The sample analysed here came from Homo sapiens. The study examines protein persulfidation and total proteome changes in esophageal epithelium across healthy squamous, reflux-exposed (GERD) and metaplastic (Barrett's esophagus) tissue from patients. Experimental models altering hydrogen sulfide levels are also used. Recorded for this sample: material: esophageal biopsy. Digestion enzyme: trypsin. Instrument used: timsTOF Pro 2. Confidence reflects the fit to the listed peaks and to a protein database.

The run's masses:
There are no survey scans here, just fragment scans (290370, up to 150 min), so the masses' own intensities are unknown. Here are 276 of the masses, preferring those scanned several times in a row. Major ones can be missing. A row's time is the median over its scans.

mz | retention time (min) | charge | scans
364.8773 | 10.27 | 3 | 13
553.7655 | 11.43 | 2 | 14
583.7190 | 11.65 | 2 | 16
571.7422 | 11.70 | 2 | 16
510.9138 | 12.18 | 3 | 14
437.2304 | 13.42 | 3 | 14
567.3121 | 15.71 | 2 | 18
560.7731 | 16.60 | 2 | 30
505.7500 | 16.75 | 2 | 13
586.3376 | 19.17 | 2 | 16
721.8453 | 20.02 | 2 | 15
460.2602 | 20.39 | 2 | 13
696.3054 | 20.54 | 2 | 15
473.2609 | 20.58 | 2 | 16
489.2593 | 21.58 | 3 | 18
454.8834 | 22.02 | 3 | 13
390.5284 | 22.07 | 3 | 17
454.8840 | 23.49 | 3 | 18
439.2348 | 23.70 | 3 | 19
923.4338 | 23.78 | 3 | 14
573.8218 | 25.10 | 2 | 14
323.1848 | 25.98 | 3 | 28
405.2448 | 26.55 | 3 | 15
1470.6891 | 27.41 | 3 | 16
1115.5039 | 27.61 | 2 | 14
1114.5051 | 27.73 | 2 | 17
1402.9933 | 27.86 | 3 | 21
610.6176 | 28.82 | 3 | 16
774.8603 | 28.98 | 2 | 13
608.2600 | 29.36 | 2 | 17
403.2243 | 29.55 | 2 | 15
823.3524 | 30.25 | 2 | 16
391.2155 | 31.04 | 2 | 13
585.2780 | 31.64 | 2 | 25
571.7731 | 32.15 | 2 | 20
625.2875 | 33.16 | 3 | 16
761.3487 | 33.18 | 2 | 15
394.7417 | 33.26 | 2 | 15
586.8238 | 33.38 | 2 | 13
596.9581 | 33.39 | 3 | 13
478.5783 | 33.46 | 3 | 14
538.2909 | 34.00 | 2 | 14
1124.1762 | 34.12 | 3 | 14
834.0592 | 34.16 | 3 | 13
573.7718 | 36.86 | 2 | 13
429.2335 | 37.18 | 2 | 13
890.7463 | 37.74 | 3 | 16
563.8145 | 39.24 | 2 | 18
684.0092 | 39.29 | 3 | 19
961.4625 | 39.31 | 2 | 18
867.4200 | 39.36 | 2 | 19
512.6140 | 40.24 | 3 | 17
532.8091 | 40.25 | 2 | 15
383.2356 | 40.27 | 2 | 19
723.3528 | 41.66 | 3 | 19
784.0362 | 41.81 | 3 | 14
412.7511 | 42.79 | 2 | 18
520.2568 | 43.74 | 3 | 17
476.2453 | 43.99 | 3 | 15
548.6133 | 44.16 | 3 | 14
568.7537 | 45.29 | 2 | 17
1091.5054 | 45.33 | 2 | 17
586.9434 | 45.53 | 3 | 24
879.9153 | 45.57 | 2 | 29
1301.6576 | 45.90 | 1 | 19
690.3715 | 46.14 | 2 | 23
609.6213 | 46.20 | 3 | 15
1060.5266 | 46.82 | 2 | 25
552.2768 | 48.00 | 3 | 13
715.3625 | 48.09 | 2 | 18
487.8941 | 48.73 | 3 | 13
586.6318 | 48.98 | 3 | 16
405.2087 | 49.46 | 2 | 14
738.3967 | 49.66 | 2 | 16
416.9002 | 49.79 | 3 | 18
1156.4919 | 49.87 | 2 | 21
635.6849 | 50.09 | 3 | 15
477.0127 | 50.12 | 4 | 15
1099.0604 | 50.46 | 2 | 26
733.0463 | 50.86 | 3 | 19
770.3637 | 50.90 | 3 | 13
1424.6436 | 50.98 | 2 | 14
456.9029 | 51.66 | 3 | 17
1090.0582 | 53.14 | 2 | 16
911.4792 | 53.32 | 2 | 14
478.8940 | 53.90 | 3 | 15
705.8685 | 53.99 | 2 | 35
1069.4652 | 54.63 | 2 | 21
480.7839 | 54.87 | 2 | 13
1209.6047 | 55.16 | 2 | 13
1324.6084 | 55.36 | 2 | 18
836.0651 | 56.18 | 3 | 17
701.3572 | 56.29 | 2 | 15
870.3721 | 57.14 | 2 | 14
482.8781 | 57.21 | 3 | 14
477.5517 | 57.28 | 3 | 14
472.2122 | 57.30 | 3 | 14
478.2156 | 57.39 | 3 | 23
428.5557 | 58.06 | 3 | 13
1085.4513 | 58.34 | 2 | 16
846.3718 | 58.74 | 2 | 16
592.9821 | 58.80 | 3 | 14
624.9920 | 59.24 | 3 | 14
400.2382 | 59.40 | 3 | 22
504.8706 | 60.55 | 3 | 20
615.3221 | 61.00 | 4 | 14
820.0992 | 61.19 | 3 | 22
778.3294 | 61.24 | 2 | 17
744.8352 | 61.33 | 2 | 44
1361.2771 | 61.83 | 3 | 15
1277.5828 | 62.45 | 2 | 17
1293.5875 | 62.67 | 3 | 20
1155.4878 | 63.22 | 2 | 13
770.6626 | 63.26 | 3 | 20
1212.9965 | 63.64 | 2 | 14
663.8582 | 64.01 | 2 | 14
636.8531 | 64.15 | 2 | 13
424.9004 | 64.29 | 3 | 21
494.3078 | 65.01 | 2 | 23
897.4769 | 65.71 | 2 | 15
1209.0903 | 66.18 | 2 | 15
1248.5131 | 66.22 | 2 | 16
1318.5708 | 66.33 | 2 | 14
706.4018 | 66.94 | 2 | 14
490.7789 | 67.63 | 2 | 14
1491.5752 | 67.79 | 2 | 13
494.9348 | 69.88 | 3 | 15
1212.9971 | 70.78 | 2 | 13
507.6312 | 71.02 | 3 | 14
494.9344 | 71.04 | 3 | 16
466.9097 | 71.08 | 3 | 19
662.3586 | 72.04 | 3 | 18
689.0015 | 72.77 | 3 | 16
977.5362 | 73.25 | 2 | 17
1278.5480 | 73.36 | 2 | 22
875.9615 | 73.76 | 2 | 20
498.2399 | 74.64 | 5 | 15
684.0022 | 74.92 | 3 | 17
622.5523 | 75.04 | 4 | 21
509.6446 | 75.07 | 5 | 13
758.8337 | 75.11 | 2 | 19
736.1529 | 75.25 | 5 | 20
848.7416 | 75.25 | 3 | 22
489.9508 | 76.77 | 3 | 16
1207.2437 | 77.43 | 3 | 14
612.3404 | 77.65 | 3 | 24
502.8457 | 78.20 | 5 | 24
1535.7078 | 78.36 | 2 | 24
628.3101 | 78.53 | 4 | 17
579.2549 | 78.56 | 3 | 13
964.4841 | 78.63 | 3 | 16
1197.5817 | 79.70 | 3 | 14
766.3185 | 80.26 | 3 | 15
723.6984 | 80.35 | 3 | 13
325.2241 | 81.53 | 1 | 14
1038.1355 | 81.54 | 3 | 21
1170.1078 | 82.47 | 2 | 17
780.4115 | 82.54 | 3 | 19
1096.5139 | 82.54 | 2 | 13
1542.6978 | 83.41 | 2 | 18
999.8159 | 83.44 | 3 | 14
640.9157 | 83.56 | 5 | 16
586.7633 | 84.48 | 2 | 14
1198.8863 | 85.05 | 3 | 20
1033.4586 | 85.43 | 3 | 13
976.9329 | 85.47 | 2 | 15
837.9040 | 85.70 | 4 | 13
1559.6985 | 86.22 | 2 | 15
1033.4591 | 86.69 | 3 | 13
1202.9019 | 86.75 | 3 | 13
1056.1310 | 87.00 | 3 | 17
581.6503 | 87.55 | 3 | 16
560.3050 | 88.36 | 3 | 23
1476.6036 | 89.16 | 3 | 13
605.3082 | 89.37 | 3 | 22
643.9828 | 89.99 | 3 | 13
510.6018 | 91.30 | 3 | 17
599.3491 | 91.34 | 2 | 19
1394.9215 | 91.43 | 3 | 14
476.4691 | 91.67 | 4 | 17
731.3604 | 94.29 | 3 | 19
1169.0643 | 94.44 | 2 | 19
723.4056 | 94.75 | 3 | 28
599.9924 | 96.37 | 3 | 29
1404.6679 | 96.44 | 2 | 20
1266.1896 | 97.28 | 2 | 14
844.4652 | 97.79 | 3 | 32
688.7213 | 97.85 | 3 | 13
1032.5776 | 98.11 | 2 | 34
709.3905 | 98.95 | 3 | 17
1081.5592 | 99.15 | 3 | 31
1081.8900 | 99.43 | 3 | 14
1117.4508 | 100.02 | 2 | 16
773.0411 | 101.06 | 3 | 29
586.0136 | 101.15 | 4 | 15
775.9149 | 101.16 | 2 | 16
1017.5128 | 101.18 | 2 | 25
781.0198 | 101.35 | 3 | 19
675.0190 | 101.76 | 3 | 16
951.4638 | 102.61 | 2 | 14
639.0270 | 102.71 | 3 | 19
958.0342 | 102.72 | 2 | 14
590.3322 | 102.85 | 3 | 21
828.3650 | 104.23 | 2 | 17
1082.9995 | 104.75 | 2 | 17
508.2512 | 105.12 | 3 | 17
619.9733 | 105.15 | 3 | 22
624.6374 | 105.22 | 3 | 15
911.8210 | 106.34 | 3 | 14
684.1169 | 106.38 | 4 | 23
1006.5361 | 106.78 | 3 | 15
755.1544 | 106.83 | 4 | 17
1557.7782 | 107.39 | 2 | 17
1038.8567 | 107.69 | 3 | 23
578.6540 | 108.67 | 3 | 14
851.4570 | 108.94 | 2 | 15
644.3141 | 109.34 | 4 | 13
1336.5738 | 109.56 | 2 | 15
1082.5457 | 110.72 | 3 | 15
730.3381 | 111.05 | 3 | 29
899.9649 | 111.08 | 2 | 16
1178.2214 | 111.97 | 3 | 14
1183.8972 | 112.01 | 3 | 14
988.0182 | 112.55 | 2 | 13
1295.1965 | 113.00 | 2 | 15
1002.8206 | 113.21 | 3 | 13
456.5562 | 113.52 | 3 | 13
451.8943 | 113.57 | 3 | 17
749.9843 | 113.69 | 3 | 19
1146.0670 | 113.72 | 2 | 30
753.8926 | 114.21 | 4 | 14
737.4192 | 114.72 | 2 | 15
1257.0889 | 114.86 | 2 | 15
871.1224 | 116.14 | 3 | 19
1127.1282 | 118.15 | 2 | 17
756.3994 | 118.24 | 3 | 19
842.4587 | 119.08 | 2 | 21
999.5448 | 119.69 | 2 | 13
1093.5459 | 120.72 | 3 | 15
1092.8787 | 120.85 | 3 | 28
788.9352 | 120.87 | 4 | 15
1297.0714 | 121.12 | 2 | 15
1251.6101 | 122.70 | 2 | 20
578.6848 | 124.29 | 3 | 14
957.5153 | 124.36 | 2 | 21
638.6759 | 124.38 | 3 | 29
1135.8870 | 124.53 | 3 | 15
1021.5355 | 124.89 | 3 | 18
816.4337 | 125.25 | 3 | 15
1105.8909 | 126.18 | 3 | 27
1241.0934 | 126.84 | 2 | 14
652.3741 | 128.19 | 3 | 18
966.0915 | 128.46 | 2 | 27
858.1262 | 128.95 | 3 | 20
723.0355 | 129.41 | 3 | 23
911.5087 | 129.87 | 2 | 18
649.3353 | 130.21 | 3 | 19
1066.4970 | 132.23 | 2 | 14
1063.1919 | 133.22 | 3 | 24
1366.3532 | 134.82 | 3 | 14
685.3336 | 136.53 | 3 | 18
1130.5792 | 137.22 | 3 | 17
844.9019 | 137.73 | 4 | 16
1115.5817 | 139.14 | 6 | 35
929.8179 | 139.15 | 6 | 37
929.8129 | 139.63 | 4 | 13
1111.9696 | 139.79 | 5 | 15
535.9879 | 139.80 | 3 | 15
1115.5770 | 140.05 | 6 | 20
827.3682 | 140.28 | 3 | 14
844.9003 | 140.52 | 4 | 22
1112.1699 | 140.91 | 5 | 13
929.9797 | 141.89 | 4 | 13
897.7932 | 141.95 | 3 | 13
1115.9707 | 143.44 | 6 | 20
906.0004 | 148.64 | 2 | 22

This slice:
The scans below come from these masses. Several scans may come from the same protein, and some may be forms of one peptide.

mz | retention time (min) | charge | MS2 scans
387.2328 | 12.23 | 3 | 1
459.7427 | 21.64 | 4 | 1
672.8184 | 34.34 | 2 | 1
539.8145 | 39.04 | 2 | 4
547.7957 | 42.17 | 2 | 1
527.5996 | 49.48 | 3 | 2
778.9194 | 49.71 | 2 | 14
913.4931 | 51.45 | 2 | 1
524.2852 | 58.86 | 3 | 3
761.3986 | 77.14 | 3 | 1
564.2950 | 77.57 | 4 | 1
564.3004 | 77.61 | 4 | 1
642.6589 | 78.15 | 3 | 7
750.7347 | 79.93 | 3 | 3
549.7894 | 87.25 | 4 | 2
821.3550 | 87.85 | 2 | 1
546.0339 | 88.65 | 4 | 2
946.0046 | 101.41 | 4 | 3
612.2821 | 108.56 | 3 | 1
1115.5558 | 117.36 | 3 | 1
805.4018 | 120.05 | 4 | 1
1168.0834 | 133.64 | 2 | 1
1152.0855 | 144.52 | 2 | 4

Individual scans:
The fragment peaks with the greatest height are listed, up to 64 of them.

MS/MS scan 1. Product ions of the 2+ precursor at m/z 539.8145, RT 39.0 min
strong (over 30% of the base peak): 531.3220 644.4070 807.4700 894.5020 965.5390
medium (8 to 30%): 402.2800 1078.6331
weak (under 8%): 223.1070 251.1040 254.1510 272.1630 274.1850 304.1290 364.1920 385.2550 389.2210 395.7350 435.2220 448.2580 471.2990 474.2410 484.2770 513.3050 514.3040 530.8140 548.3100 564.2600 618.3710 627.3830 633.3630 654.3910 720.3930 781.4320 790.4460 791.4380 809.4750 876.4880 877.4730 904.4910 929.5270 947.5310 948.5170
Fragment matches: 274.1850: y2; 402.2800: y3; 531.3220: y4; 644.4070: y5; 807.4700: y6; 894.5020: y7; 965.5390: y8; 272.1630: b3; 435.2220: b4; 548.3100: b5; 385.2550: y3-NH3; 627.3830: y5-NH3; 790.4460: y6-NH3; 876.4880: y7-H2O; 877.4730: y7-NH3; 947.5310: y8-H2O; 948.5170: y8-NH3; 254.1510: b3-H2O; 530.8140: parent-H2O^2; 223.1070: internal SY-CO; 251.1040: internal SY
Assignment: LASYLEKVR [99%]
Source protein: Keratin, type I cytoskeletal 13 (KRT13, P13646) (or a close relative), a common contaminant

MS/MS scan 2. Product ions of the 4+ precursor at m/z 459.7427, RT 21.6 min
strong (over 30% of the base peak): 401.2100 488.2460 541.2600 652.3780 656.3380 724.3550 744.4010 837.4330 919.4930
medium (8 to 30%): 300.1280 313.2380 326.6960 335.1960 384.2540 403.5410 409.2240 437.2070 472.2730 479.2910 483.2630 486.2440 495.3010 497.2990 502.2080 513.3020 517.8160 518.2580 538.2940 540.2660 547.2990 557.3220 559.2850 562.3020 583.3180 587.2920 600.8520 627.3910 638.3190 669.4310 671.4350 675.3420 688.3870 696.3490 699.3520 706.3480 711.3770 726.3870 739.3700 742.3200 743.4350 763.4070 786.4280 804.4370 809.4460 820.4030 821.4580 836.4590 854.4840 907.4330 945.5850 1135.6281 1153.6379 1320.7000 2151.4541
Fragment matches: 401.2100: y3; 488.2460: y4; 559.2850: y5; 656.3380: y6; 726.3870: y12^2; 587.2920: b4; 724.3550: b5; 837.4330: b6; 483.2630: b7^2; 547.2990: b8^2; 638.3190: y6-H2O; 706.3480: b5-H2O; 820.4030: b6-NH3; 538.2940: b8-H2O^2; 809.4460: a6
Assignment: IRDW[+15.9949]HLKQSPASPER [70%]; or none of these [30%]
Source protein: Keratin, type I cytoskeletal 13 (KRT13, P13646) (or a close relative), a common contaminant, if the peptide is right

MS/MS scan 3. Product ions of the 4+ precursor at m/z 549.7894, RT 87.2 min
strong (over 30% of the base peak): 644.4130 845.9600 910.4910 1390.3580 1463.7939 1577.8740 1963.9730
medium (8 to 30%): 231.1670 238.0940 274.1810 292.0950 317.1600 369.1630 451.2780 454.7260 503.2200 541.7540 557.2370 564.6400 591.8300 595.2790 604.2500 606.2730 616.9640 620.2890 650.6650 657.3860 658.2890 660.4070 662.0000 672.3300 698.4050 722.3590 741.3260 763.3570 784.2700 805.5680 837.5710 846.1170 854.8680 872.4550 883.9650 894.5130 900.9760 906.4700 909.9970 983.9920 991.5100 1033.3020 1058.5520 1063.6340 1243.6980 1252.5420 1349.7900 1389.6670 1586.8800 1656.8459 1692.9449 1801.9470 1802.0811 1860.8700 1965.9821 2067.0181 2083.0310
Fragment matches: 644.4130: y5; 894.5130: y7; 1463.7939: y12; 845.9600: y14^2; 909.9970: y15^2; 991.5100: y16^2; 2083.0310: y17; 1389.6670: b12; 1801.9470: y15-NH3; 900.9760: y15-H2O^2; 1963.9730: y16-H2O
Assignment: ITM[+31.9898]QNLNDRLASYLEKVR [40%]; or none of these [60%]
Source protein: Keratin, type I cytoskeletal 13 (KRT13, P13646) (or a close relative), a common contaminant, if the peptide is right

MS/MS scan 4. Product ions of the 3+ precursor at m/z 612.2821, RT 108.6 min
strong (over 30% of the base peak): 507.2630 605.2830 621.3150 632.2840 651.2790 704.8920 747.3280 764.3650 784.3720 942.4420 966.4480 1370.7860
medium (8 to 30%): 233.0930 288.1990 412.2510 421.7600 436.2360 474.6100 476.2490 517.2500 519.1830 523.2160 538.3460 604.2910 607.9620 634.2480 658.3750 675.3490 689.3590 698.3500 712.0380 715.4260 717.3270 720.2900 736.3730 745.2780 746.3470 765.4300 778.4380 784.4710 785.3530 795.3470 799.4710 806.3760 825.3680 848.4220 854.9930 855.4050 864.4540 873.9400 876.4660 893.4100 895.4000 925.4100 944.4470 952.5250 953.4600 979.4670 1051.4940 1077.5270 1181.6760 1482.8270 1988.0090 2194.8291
Fragment matches: 436.2360: y3; 507.2630: y4; 621.3150: y5; 784.3720: y6; 855.4050: y7; 942.4420: y8; 651.2790: b5; 764.3650: b6; 893.4100: b7; 1051.4940: b9; 604.2910: y5-NH3; 925.4100: y8-NH3; 634.2480: b5-NH3; 746.3470: b6-H2O; 747.3280: b6-NH3; 736.3730: a6
Assignment: QM[+15.9949]LFDLESAYNAFNR [99%]
Source protein: Vacuolar protein sorting-associated protein 28 homolog (VPS28, Q9UK41)

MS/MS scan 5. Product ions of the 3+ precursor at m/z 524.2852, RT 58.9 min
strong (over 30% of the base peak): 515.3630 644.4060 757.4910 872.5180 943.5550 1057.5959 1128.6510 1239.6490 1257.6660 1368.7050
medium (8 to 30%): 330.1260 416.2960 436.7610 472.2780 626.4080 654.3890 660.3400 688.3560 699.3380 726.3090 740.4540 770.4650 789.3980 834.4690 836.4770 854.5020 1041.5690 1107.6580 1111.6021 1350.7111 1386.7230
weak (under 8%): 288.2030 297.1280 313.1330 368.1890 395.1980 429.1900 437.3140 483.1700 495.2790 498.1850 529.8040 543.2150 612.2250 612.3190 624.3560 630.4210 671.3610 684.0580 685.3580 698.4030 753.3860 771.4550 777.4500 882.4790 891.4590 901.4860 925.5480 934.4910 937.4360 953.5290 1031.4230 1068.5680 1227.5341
Fragment matches: 288.2030: y2; 416.2960: y3; 515.3630: y4; 644.4060: y5; 757.4910: y6; 872.5180: y7; 436.7610: y7^2; 943.5550: y8; 472.2780: y8^2; 1057.5959: y9; 1128.6510: y10; 1257.6660: y11; 1386.7230: y12; 699.3380: b7; 626.4080: y5-H2O; 740.4540: y6-NH3; 854.5020: y7-H2O; 925.5480: y8-H2O; 1111.6021: y10-NH3; 1239.6490: y11-H2O; 1368.7050: y12-H2O; 685.3580: y12-NH3^2; 330.1260: internal EEA
Assignment: ALEEANADLEVKIR [99%]
Source protein: Keratin, type I cytoskeletal 13 (KRT13, P13646) (or a close relative), a common contaminant

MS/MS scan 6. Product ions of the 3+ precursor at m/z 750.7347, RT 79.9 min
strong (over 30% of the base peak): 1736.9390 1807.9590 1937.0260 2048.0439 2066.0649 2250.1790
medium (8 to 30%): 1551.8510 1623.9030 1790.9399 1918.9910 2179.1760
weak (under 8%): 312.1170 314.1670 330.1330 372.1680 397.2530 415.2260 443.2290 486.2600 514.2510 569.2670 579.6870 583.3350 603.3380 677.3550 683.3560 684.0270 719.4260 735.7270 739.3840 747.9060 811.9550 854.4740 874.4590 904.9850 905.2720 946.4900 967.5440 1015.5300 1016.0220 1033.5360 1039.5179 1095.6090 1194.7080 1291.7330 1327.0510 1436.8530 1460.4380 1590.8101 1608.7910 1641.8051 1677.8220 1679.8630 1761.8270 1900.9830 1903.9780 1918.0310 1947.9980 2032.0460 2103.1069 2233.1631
Compared with scan 5, the neutral mass is about 679.35 Da heavier. Moved by the same mass, divided by the ion's charge: scan 5's y2 to 967.5440 (y7 here), y4 to 1194.7080 (y9 here), y6 to 1436.8530 (y11 here), y7 to 1551.8510 (y12 here), y8^2 to 811.9550 (y13^2 here).
Fragment matches: 397.2530: y3; 583.3350: y4; 854.4740: y6; 967.5440: y7; 1194.7080: y9; 1436.8530: y11; 1551.8510: y12; 811.9550: y13^2; 1736.9390: y14; 1807.9590: y15; 1937.0260: y16; 2066.0649: y17; 1033.5360: y17^2; 2179.1760: y18; 314.1670: b3; 514.2510: b5; 1790.9399: y15-NH3; 1918.9910: y16-H2O; 2048.0439: y17-H2O; 2250.1790: parent
Assignment: ALEEANADLEVKIRDWHLK [99%]
Source protein: Keratin, type I cytoskeletal 13 (KRT13, P13646) (or a close relative), a common contaminant

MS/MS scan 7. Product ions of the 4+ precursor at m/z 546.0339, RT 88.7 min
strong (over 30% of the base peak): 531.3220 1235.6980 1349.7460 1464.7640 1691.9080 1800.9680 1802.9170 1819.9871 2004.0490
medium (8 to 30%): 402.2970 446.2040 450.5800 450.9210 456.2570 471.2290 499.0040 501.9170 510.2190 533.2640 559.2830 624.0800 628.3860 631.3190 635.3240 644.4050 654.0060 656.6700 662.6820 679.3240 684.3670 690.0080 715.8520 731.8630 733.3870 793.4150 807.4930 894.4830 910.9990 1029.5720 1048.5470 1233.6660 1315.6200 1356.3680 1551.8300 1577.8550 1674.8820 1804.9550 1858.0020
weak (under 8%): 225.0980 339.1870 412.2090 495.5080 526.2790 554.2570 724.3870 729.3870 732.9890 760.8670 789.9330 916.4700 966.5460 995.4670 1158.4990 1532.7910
Compared with scan 1, the neutral mass is about 1102.49 Da heavier. Recurring here: that scan's y4, y5 and y7.
Fragment matches: 531.3220: y4; 644.4050: y5; 894.4830: y7; 1349.7460: y11; 450.5800: y11^3; 1464.7640: y12; 1577.8550: y13; 1691.9080: y14; 1819.9871: y15; 690.0080: y17^3; 724.3870: y12-NH3^2; 1674.8820: y14-NH3; 1802.9170: y15-NH3; 2004.0490: y17-CH4SO; 635.3240: b11-H2O^2; 679.3240: b12-NH3^2; 456.2570: internal DRLA
Assignment: ITM[+15.9949]QNLN[+0.9840]DRLASYLEKVR [55%]; or none of these [45%]
Source protein: Keratin, type I cytoskeletal 13 (KRT13, P13646) (or a close relative), a common contaminant, if the peptide is right

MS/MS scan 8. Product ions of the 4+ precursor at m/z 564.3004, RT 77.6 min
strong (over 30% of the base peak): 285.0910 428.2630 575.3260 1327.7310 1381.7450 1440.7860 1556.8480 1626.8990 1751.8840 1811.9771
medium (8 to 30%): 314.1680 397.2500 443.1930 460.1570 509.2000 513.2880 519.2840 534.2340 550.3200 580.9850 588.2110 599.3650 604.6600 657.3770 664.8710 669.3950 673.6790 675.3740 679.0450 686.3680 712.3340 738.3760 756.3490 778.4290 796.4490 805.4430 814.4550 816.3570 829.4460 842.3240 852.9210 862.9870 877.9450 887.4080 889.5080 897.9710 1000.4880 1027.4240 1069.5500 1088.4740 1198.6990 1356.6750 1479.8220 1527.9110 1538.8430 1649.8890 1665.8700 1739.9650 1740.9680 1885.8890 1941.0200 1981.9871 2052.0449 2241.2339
Compared with scan 6, this peptide measures about 3.99 Da heavier. Shared peaks include that scan's b3 and y3. Moved by the same mass: scan 6's y9 to 1198.6990, y15 to 1811.9771, y16 to 1941.0200.
Fragment matches: 397.2500: y3; 550.3200: y8^2; 1198.6990: y9; 1327.7310: y10; 778.4290: y12^2; 519.2840: y12^3; 1626.8990: y13; 1740.9680: y14; 580.9850: y14^3; 1811.9771: y15; 604.6600: y15^3; 1941.0200: y16; 314.1680: b3; 1538.8430: y12-NH3; 805.4430: y13-NH3^2; 897.9710: y15-NH3^2; 2052.0449: y17-H2O
Assignment: ALEEANADLEVKIRDW[+3.9949]HLK [80%]; or none of these [20%]
Source protein: Keratin, type I cytoskeletal 13 (KRT13, P13646) (or a close relative), a common contaminant, if the peptide is right

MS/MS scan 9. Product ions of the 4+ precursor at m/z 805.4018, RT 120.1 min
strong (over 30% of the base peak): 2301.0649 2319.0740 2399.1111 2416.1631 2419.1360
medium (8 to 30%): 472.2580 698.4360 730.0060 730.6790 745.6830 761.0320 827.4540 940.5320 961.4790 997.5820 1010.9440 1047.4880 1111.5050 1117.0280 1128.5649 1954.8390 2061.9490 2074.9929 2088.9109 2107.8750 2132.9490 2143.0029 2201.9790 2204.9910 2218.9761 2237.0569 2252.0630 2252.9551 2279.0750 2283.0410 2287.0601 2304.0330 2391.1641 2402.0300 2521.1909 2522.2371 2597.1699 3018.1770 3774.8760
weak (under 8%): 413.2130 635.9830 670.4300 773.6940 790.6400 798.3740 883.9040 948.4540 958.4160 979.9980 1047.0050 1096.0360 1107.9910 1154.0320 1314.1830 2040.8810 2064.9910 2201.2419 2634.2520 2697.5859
Fragment matches: 472.2580: y4; 827.4540: y7; 940.5320: y8; 1047.0050: b19^2; 2279.0750: b20; 2521.1909: b22; 2634.2520: b23; 2074.9929: b19-H2O
Assignment: KPDDGKM[+15.9949]KGLAFIQDPDGYWIEILNPNK [60%]; or none of these [40%]
Source protein: Lactoylglutathione lyase (GLO1, Q04760), if the peptide is right

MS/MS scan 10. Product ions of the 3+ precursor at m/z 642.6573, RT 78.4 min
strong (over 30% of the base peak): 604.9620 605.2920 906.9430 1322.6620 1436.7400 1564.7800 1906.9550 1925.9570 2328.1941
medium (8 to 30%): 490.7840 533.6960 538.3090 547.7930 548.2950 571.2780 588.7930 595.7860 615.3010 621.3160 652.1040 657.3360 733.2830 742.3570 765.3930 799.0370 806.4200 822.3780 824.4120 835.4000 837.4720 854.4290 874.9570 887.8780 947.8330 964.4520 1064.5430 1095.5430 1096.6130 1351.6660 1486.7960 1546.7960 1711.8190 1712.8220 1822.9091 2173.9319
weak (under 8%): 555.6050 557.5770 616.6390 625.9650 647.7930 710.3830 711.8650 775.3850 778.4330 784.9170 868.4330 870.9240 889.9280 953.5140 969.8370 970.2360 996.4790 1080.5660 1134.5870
Fragment matches: 710.3830: y6; 547.7930: y9^2; 1436.7400: y12; 1564.7800: y13; 1711.8190: y14; 571.2780: y14^3; 906.9430: y15^2; 604.9620: y15^3; 621.3160: y5-H2O; 806.4200: y7-NH3; 1546.7960: y13-H2O; 1925.9570: parent; 1712.8220: y14 isotope
Assignment: ITM[+15.9949]QN[+0.9840]LNDRLASYLEK [30%]; or ITM[+15.9949]QNLN[+0.9840]DRLASYLEK [10%]; or none of these [60%]
Source protein: Keratin, type I cytoskeletal 13 (KRT13, P13646) (or a close relative), a common contaminant, if the peptide is right

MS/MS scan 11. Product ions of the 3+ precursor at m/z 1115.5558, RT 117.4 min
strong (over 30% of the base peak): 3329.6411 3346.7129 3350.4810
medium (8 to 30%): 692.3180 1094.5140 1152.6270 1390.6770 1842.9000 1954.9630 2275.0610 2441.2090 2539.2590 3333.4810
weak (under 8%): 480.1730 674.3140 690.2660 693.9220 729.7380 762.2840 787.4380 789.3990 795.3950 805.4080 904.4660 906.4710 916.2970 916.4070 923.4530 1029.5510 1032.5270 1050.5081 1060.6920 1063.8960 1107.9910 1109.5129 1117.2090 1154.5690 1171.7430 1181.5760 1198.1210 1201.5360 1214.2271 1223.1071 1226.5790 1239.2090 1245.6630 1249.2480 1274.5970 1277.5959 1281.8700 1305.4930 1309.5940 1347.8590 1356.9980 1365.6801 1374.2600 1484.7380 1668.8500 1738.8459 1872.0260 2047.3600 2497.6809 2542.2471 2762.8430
Fragment matches: 1152.6270: y10; 1842.9000: y17; 1050.5081: y20^2; 2441.2090: y24; 692.3180: b6; 805.4080: b7; 904.4660: b8; 1032.5270: b9; 1245.6630: b12; 674.3140: b6-H2O
Assignment: DYVNSLLVQGGVGSLPGTSNSM[+15.9949]PPLDVENIQK [60%]; or none of these [40%]
Source protein: Lamina-associated polypeptide 2, isoform alpha (TMPO, P42166), if the peptide is right

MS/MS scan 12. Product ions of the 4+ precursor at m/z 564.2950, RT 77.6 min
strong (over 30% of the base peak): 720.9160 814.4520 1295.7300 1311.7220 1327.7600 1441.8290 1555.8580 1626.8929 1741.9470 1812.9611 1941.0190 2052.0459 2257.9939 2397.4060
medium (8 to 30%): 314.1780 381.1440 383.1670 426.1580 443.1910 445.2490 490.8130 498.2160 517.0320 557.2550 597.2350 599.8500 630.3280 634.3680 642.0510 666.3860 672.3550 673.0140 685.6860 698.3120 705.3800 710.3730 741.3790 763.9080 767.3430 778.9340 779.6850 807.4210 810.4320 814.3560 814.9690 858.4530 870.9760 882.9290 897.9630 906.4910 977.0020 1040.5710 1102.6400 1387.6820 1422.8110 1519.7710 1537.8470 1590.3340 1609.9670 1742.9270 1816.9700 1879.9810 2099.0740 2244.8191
Against scan 5, this peptide measures about 683.32 Da heavier. Shifted by that mass: that scan's y7 to 1555.8580 (y12 here), y8 to 1626.8929 (y13 here), y11 to 1941.0190 (y16 here).
Fragment matches: 858.4530: y6; 599.8500: y9^2; 1327.7600: y10; 720.9160: y11^2; 1555.8580: y12; 1626.8929: y13; 870.9760: y14^2; 906.4910: y15^2; 1941.0190: y16; 814.3560: b8; 1422.8110: y11-H2O; 1537.8470: y12-H2O; 897.9630: y15-NH3^2; 2052.0459: y17-H2O
Assignment: ALEEANADLEVKIRDW[+3.9949]HLK [75%]; or none of these [25%]
Source protein: Keratin, type I cytoskeletal 13 (KRT13, P13646) (or a close relative), a common contaminant, if the peptide is right

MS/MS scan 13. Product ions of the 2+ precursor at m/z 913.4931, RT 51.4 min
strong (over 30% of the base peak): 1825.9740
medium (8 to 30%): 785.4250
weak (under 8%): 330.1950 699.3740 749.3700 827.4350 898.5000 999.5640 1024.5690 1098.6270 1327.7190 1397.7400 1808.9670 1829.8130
Fragment matches: 785.4250: y7; 898.5000: y8; 999.5640: y9; 1098.6270: y10; 1397.7400: y13; 699.3740: y13^2; 827.4350: b8; 1825.9740: parent
Assignment: SELVANNVTLPAGEQRK [90%]
Source protein: Lamina-associated polypeptide 2, isoform alpha (TMPO, P42166)

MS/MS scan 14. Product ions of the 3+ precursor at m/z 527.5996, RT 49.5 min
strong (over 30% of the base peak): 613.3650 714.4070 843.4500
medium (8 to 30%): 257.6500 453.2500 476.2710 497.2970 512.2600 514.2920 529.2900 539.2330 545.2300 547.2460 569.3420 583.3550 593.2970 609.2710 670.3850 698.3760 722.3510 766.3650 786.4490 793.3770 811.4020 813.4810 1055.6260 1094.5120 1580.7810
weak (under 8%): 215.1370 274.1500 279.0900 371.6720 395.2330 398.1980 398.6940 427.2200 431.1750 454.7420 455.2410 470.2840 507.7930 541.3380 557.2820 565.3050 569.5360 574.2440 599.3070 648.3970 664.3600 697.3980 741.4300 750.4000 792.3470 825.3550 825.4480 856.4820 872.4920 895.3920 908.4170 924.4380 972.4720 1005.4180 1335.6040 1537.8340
Fragment matches: 593.2970: b5; 793.3770: b7; 547.2460: b10^2; 1335.6040: b12; 565.3050: a5; 1580.7810: parent
Assignment: VRALEEANADLEVK and an aluminium ion in place of three protons (+23.958 Da), position not fixed by the fragments [40%]; or none of these [60%]
Source protein: Keratin, type I cytoskeletal 13 (KRT13, P13646) (or a close relative), a common contaminant, if the peptide is right

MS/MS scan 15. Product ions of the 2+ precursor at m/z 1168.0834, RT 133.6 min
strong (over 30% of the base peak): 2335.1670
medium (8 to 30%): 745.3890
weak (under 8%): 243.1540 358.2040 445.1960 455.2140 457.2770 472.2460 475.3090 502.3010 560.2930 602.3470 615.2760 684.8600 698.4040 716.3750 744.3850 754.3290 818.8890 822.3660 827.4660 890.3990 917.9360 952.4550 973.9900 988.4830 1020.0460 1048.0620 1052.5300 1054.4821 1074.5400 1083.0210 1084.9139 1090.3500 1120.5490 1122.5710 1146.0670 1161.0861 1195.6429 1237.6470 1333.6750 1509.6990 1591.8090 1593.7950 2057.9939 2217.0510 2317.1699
Fragment matches: 358.2040: y3; 472.2460: y4; 827.4660: y7; 973.9900: y16^2; 1083.0210: y18^2; 502.3010: b5; 745.3890: b7; 2057.9939: b18-NH3; 2335.1670: parent
Assignment: GLAFIQDPDGYW[+31.9898]IEILNPNK [35%]; or none of these [65%]
Source protein: Lactoylglutathione lyase (GLO1, Q04760), if the peptide is right

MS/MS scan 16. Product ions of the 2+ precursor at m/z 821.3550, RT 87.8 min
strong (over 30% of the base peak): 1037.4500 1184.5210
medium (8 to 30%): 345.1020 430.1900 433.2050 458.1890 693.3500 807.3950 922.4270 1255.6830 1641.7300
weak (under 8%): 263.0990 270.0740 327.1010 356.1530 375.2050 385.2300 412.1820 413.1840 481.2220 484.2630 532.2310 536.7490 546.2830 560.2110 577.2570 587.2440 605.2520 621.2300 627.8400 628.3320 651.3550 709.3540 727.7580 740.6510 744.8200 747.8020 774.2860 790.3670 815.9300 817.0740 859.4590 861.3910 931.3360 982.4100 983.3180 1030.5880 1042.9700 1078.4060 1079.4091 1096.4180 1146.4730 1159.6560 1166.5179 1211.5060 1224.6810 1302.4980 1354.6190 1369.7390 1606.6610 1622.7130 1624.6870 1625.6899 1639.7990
Fragment matches: 433.2050: y3; 546.2830: y4; 693.3500: y5; 807.3950: y6; 922.4270: y7; 1037.4500: y8; 1184.5210: y9; 1354.6190: y11; 345.1020: b4; 458.1890: b5; 605.2520: b6; 1096.4180: b10; 790.3670: y6-NH3; 1166.5179: y9-H2O; 270.0740: b3-H2O; 587.2440: b6-H2O; 931.3360: b9-H2O; 1078.4060: b10-H2O; 1079.4091: b10-NH3; 430.1900: a5; 577.2570: a6; 263.0990: internal FD
Assignment: GDDGIFDDNFIEER [99%]
Source protein: Sorting nexin-3 (SNX3, O60493)

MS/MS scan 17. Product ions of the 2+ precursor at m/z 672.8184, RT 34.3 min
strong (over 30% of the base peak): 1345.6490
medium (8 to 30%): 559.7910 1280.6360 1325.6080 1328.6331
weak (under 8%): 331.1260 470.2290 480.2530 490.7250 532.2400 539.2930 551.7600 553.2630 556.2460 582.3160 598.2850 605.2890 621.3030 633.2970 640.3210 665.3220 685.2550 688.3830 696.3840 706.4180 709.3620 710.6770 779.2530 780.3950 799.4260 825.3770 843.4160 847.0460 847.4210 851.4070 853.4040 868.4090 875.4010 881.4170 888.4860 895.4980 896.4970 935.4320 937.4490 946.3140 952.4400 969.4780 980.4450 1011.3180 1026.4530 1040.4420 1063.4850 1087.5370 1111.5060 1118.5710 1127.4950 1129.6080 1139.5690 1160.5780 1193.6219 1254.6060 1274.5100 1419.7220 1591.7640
Fragment matches: 875.4010: y7; 470.2290: b4; 633.2970: b5; 851.4070: b7; 980.4450: b8; 490.7250: b8^2; 1127.4950: b9; 1063.4850: b9-CH4SO
Assignment: RPTDYFAEM[+15.9949]AK [90%]
Source protein: Probable rRNA-processing protein EBP2 (EBNA1BP2, Q99848)

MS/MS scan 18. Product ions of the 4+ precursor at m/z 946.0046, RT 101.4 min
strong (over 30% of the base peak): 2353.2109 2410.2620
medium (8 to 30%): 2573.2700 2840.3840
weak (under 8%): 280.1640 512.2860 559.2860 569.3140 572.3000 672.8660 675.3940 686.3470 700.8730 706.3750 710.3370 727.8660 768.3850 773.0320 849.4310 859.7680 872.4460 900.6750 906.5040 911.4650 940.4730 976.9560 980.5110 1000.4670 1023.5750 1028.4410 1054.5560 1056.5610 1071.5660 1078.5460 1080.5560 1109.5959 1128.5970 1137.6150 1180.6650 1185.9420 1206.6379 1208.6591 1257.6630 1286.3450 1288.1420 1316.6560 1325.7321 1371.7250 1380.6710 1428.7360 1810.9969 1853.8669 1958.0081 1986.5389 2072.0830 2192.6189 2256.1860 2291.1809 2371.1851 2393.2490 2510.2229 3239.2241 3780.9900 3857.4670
Fragment matches: 1810.9969: y17; 1958.0081: y18; 2072.0830: y19; 2256.1860: y21; 1128.5970: y21^2; 2353.2109: y22; 2410.2620: y23; 2573.2700: y24; 1137.6150: b10; 569.3140: b10^2; 1208.6591: b11; 1371.7250: b12; 1428.7360: b13; 1023.5750: y10-NH3; 512.2860: y10-NH3^2; 1071.5660: y20-NH3^2; 2393.2490: y23-NH3; 706.3750: b13-NH3^2; 1180.6650: a11; 559.2860: internal PSNFL
Assignment: LITKPQNLNDAYGPPSNFLEIDVSNPQTVGVGR[+14.0157]GR [20%]; or LITKPQNLNDAYGPPSNFLE[+14.0157]IDVSNPQTVGVGRGR [5%]; or none of these [75%]
Source protein: Sorting nexin-3 (SNX3, O60493), if the peptide is right

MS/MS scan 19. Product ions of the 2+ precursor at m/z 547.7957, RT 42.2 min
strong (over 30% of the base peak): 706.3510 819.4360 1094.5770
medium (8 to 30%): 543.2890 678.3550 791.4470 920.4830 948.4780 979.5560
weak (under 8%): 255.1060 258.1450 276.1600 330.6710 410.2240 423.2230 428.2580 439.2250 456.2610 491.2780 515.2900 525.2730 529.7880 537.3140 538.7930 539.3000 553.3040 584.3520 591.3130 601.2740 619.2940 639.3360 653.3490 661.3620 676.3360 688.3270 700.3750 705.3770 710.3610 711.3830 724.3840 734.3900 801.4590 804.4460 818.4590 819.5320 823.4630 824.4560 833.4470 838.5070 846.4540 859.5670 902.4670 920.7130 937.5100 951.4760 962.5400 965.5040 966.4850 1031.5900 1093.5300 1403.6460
Fragment matches: 276.1600: y2; 639.3360: y5; 823.4630: y7; 979.5560: y8; 456.2610: b4; 543.2890: b5; 706.3510: b6; 819.4360: b7; 410.2240: b7^2; 948.4780: b8; 258.1450: y2-H2O; 962.5400: y8-NH3; 255.1060: b2-NH3; 439.2250: b4-NH3; 525.2730: b5-H2O; 515.2900: a5; 678.3550: a6; 791.4470: a7; 920.4830: a8; 538.7930: parent-H2O^2
Assignment: DRLASYLEK [99%]
Source protein: Keratin, type I cytoskeletal 13 (KRT13, P13646) (or a close relative), a common contaminant

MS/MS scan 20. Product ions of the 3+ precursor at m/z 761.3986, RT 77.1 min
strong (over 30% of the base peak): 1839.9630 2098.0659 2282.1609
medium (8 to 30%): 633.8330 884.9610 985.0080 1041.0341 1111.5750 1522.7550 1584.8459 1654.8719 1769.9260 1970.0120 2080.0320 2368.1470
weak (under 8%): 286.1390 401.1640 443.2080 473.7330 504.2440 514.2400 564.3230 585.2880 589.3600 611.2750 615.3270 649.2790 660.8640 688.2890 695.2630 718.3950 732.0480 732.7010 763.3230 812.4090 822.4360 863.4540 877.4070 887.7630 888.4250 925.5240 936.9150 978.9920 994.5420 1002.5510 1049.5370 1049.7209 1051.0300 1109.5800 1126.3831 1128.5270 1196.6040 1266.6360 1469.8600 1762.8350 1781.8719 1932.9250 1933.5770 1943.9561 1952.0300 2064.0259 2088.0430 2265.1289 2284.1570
Fragment matches: 615.3270: y4; 564.3230: y8^2; 1654.8719: y13; 884.9610: y14^2; 1839.9630: y15; 985.0080: y16^2; 2098.0659: y17; 1049.5370: y17^2; 443.2080: b4; 2080.0320: y17-H2O; 1041.0341: y17-NH3^2; 611.2750: b6-NH3; 1266.6360: b12-NH3; 2282.1609: parent
Assignment: ALEEANADLEVKIRDW[+31.9898]HLK [35%]; or none of these [65%]
Source protein: Keratin, type I cytoskeletal 13 (KRT13, P13646) (or a close relative), a common contaminant, if the peptide is right

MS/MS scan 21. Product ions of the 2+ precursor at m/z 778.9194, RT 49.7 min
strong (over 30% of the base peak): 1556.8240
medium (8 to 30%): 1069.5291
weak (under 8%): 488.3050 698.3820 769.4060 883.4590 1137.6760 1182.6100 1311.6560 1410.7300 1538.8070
Fragment matches: 488.3050: y4; 698.3820: b6; 769.4060: b7; 883.4590: b8; 1069.5291: b10; 1182.6100: b11; 1311.6560: b12; 1410.7300: b13; 1556.8240: parent
Assignment: VRALEEANADLEVK [99%]
Source protein: Keratin, type I cytoskeletal 13 (KRT13, P13646) (or a close relative), a common contaminant

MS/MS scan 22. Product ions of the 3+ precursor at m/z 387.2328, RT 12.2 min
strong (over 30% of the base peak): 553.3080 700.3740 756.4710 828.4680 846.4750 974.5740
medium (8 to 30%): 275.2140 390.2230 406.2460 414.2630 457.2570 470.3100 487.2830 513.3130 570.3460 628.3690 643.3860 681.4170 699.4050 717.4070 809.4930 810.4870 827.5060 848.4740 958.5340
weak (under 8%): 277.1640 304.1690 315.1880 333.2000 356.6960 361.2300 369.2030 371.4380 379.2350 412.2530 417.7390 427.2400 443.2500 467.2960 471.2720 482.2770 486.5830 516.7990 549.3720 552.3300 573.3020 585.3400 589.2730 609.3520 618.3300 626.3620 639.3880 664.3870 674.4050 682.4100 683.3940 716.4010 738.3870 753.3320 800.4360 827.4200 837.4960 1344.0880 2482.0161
Fragment matches: 487.2830: y4; 643.3860: y5; 756.4710: y6; 827.5060: y7; 974.5740: y8; 443.2500: b8^2; 626.3620: y5-NH3; 809.4930: y7-H2O; 810.4870: y7-NH3
Assignment: GKFAIRPDKK [99%]
Source protein: NADH-cytochrome b5 reductase 3 (CYB5R3, P00387)

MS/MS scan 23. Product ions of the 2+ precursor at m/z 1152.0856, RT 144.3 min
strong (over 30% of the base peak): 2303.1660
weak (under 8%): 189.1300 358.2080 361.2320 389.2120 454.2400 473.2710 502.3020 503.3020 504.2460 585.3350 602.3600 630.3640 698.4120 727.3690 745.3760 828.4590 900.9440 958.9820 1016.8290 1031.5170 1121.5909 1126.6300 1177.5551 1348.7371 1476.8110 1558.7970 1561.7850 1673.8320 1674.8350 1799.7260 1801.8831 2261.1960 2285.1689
Fragment matches: 358.2080: y3; 585.3350: y5; 698.4120: y6; 1126.6300: y9; 1558.7970: y13; 1673.8320: y14; 1801.8831: y15; 1031.5170: y17^2; 389.2120: b4; 502.3020: b5; 630.3640: b6; 745.3760: b7; 1177.5551: b11; 454.2400: y4-H2O; 727.3690: b7-H2O; 2303.1660: parent; 504.2460: internal FIQD; 1674.8350: y14 isotope
Assignment: GLAFIQDPDGYWIEILNPNK [90%]
Source protein: Lactoylglutathione lyase (GLO1, Q04760)

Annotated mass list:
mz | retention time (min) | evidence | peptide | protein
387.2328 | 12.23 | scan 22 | GKFAIRPDKK | CYB5R3
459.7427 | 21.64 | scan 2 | IRDW[+15.9949]HLKQSPASPER (uncertain) | KRT13 (or a close relative), a contaminant, if the peptide is right
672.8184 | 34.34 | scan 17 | RPTDYFAEM[+15.9949]AK | EBNA1BP2
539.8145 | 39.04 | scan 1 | LASYLEKVR | KRT13 (or a close relative), a contaminant
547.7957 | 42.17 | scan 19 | DRLASYLEK | KRT13 (or a close relative), a contaminant
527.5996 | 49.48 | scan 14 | VRALEEANADLEVK plus an aluminium ion in place of three protons (+23.958 Da), site not determined (only a guess) | KRT13 (or a close relative), a contaminant, if the peptide is right
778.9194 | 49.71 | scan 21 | VRALEEANADLEVK | KRT13 (or a close relative), a contaminant
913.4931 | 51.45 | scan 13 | SELVANNVTLPAGEQRK | TMPO
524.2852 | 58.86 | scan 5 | ALEEANADLEVKIR | KRT13 (or a close relative), a contaminant
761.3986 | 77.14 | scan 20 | ALEEANADLEVKIRDW[+31.9898]HLK (only a guess) | KRT13 (or a close relative), a contaminant, if the peptide is right
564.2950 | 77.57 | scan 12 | ALEEANADLEVKIRDW[+3.9949]HLK (uncertain) | KRT13 (or a close relative), a contaminant, if the peptide is right
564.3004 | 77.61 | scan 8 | ALEEANADLEVKIRDW[+3.9949]HLK (uncertain) | KRT13 (or a close relative), a contaminant, if the peptide is right
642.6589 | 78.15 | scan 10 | ITM[+15.9949]QN[+0.9840]LNDRLASYLEK (only a guess) | KRT13 (or a close relative), a contaminant, if the peptide is right
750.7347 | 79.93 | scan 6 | ALEEANADLEVKIRDWHLK | KRT13 (or a close relative), a contaminant
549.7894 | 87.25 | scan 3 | ITM[+31.9898]QNLNDRLASYLEKVR (only a guess) | KRT13 (or a close relative), a contaminant, if the peptide is right
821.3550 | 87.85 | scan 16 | GDDGIFDDNFIEER | SNX3
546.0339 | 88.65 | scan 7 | ITM[+15.9949]QNLN[+0.9840]DRLASYLEKVR (uncertain) | KRT13 (or a close relative), a contaminant, if the peptide is right
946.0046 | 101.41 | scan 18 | LITKPQNLNDAYGPPSNFLEIDVSNPQTVGVGR[+14.0157]GR (only a guess) | SNX3, if the peptide is right
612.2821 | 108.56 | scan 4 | QM[+15.9949]LFDLESAYNAFNR | VPS28
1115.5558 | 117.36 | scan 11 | DYVNSLLVQGGVGSLPGTSNSM[+15.9949]PPLDVENIQK (uncertain) | TMPO, if the peptide is right
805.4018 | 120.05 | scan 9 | KPDDGKM[+15.9949]KGLAFIQDPDGYWIEILNPNK (uncertain) | GLO1, if the peptide is right
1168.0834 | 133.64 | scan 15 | GLAFIQDPDGYW[+31.9898]IEILNPNK (only a guess) | GLO1, if the peptide is right
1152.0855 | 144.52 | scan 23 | GLAFIQDPDGYWIEILNPNK | GLO1

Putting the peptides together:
- Scans 1, 5, 6, 19 and 21: 5 peptides of Keratin, type I cytoskeletal 13 (KRT13, P13646), a common contaminant. These scans cover residues 113-142 of its 458 residues. 4 of the peptides could also come from a close relative. Scans 2, 3, 7, 8, 10, 12, 14 and 20 may belong here too.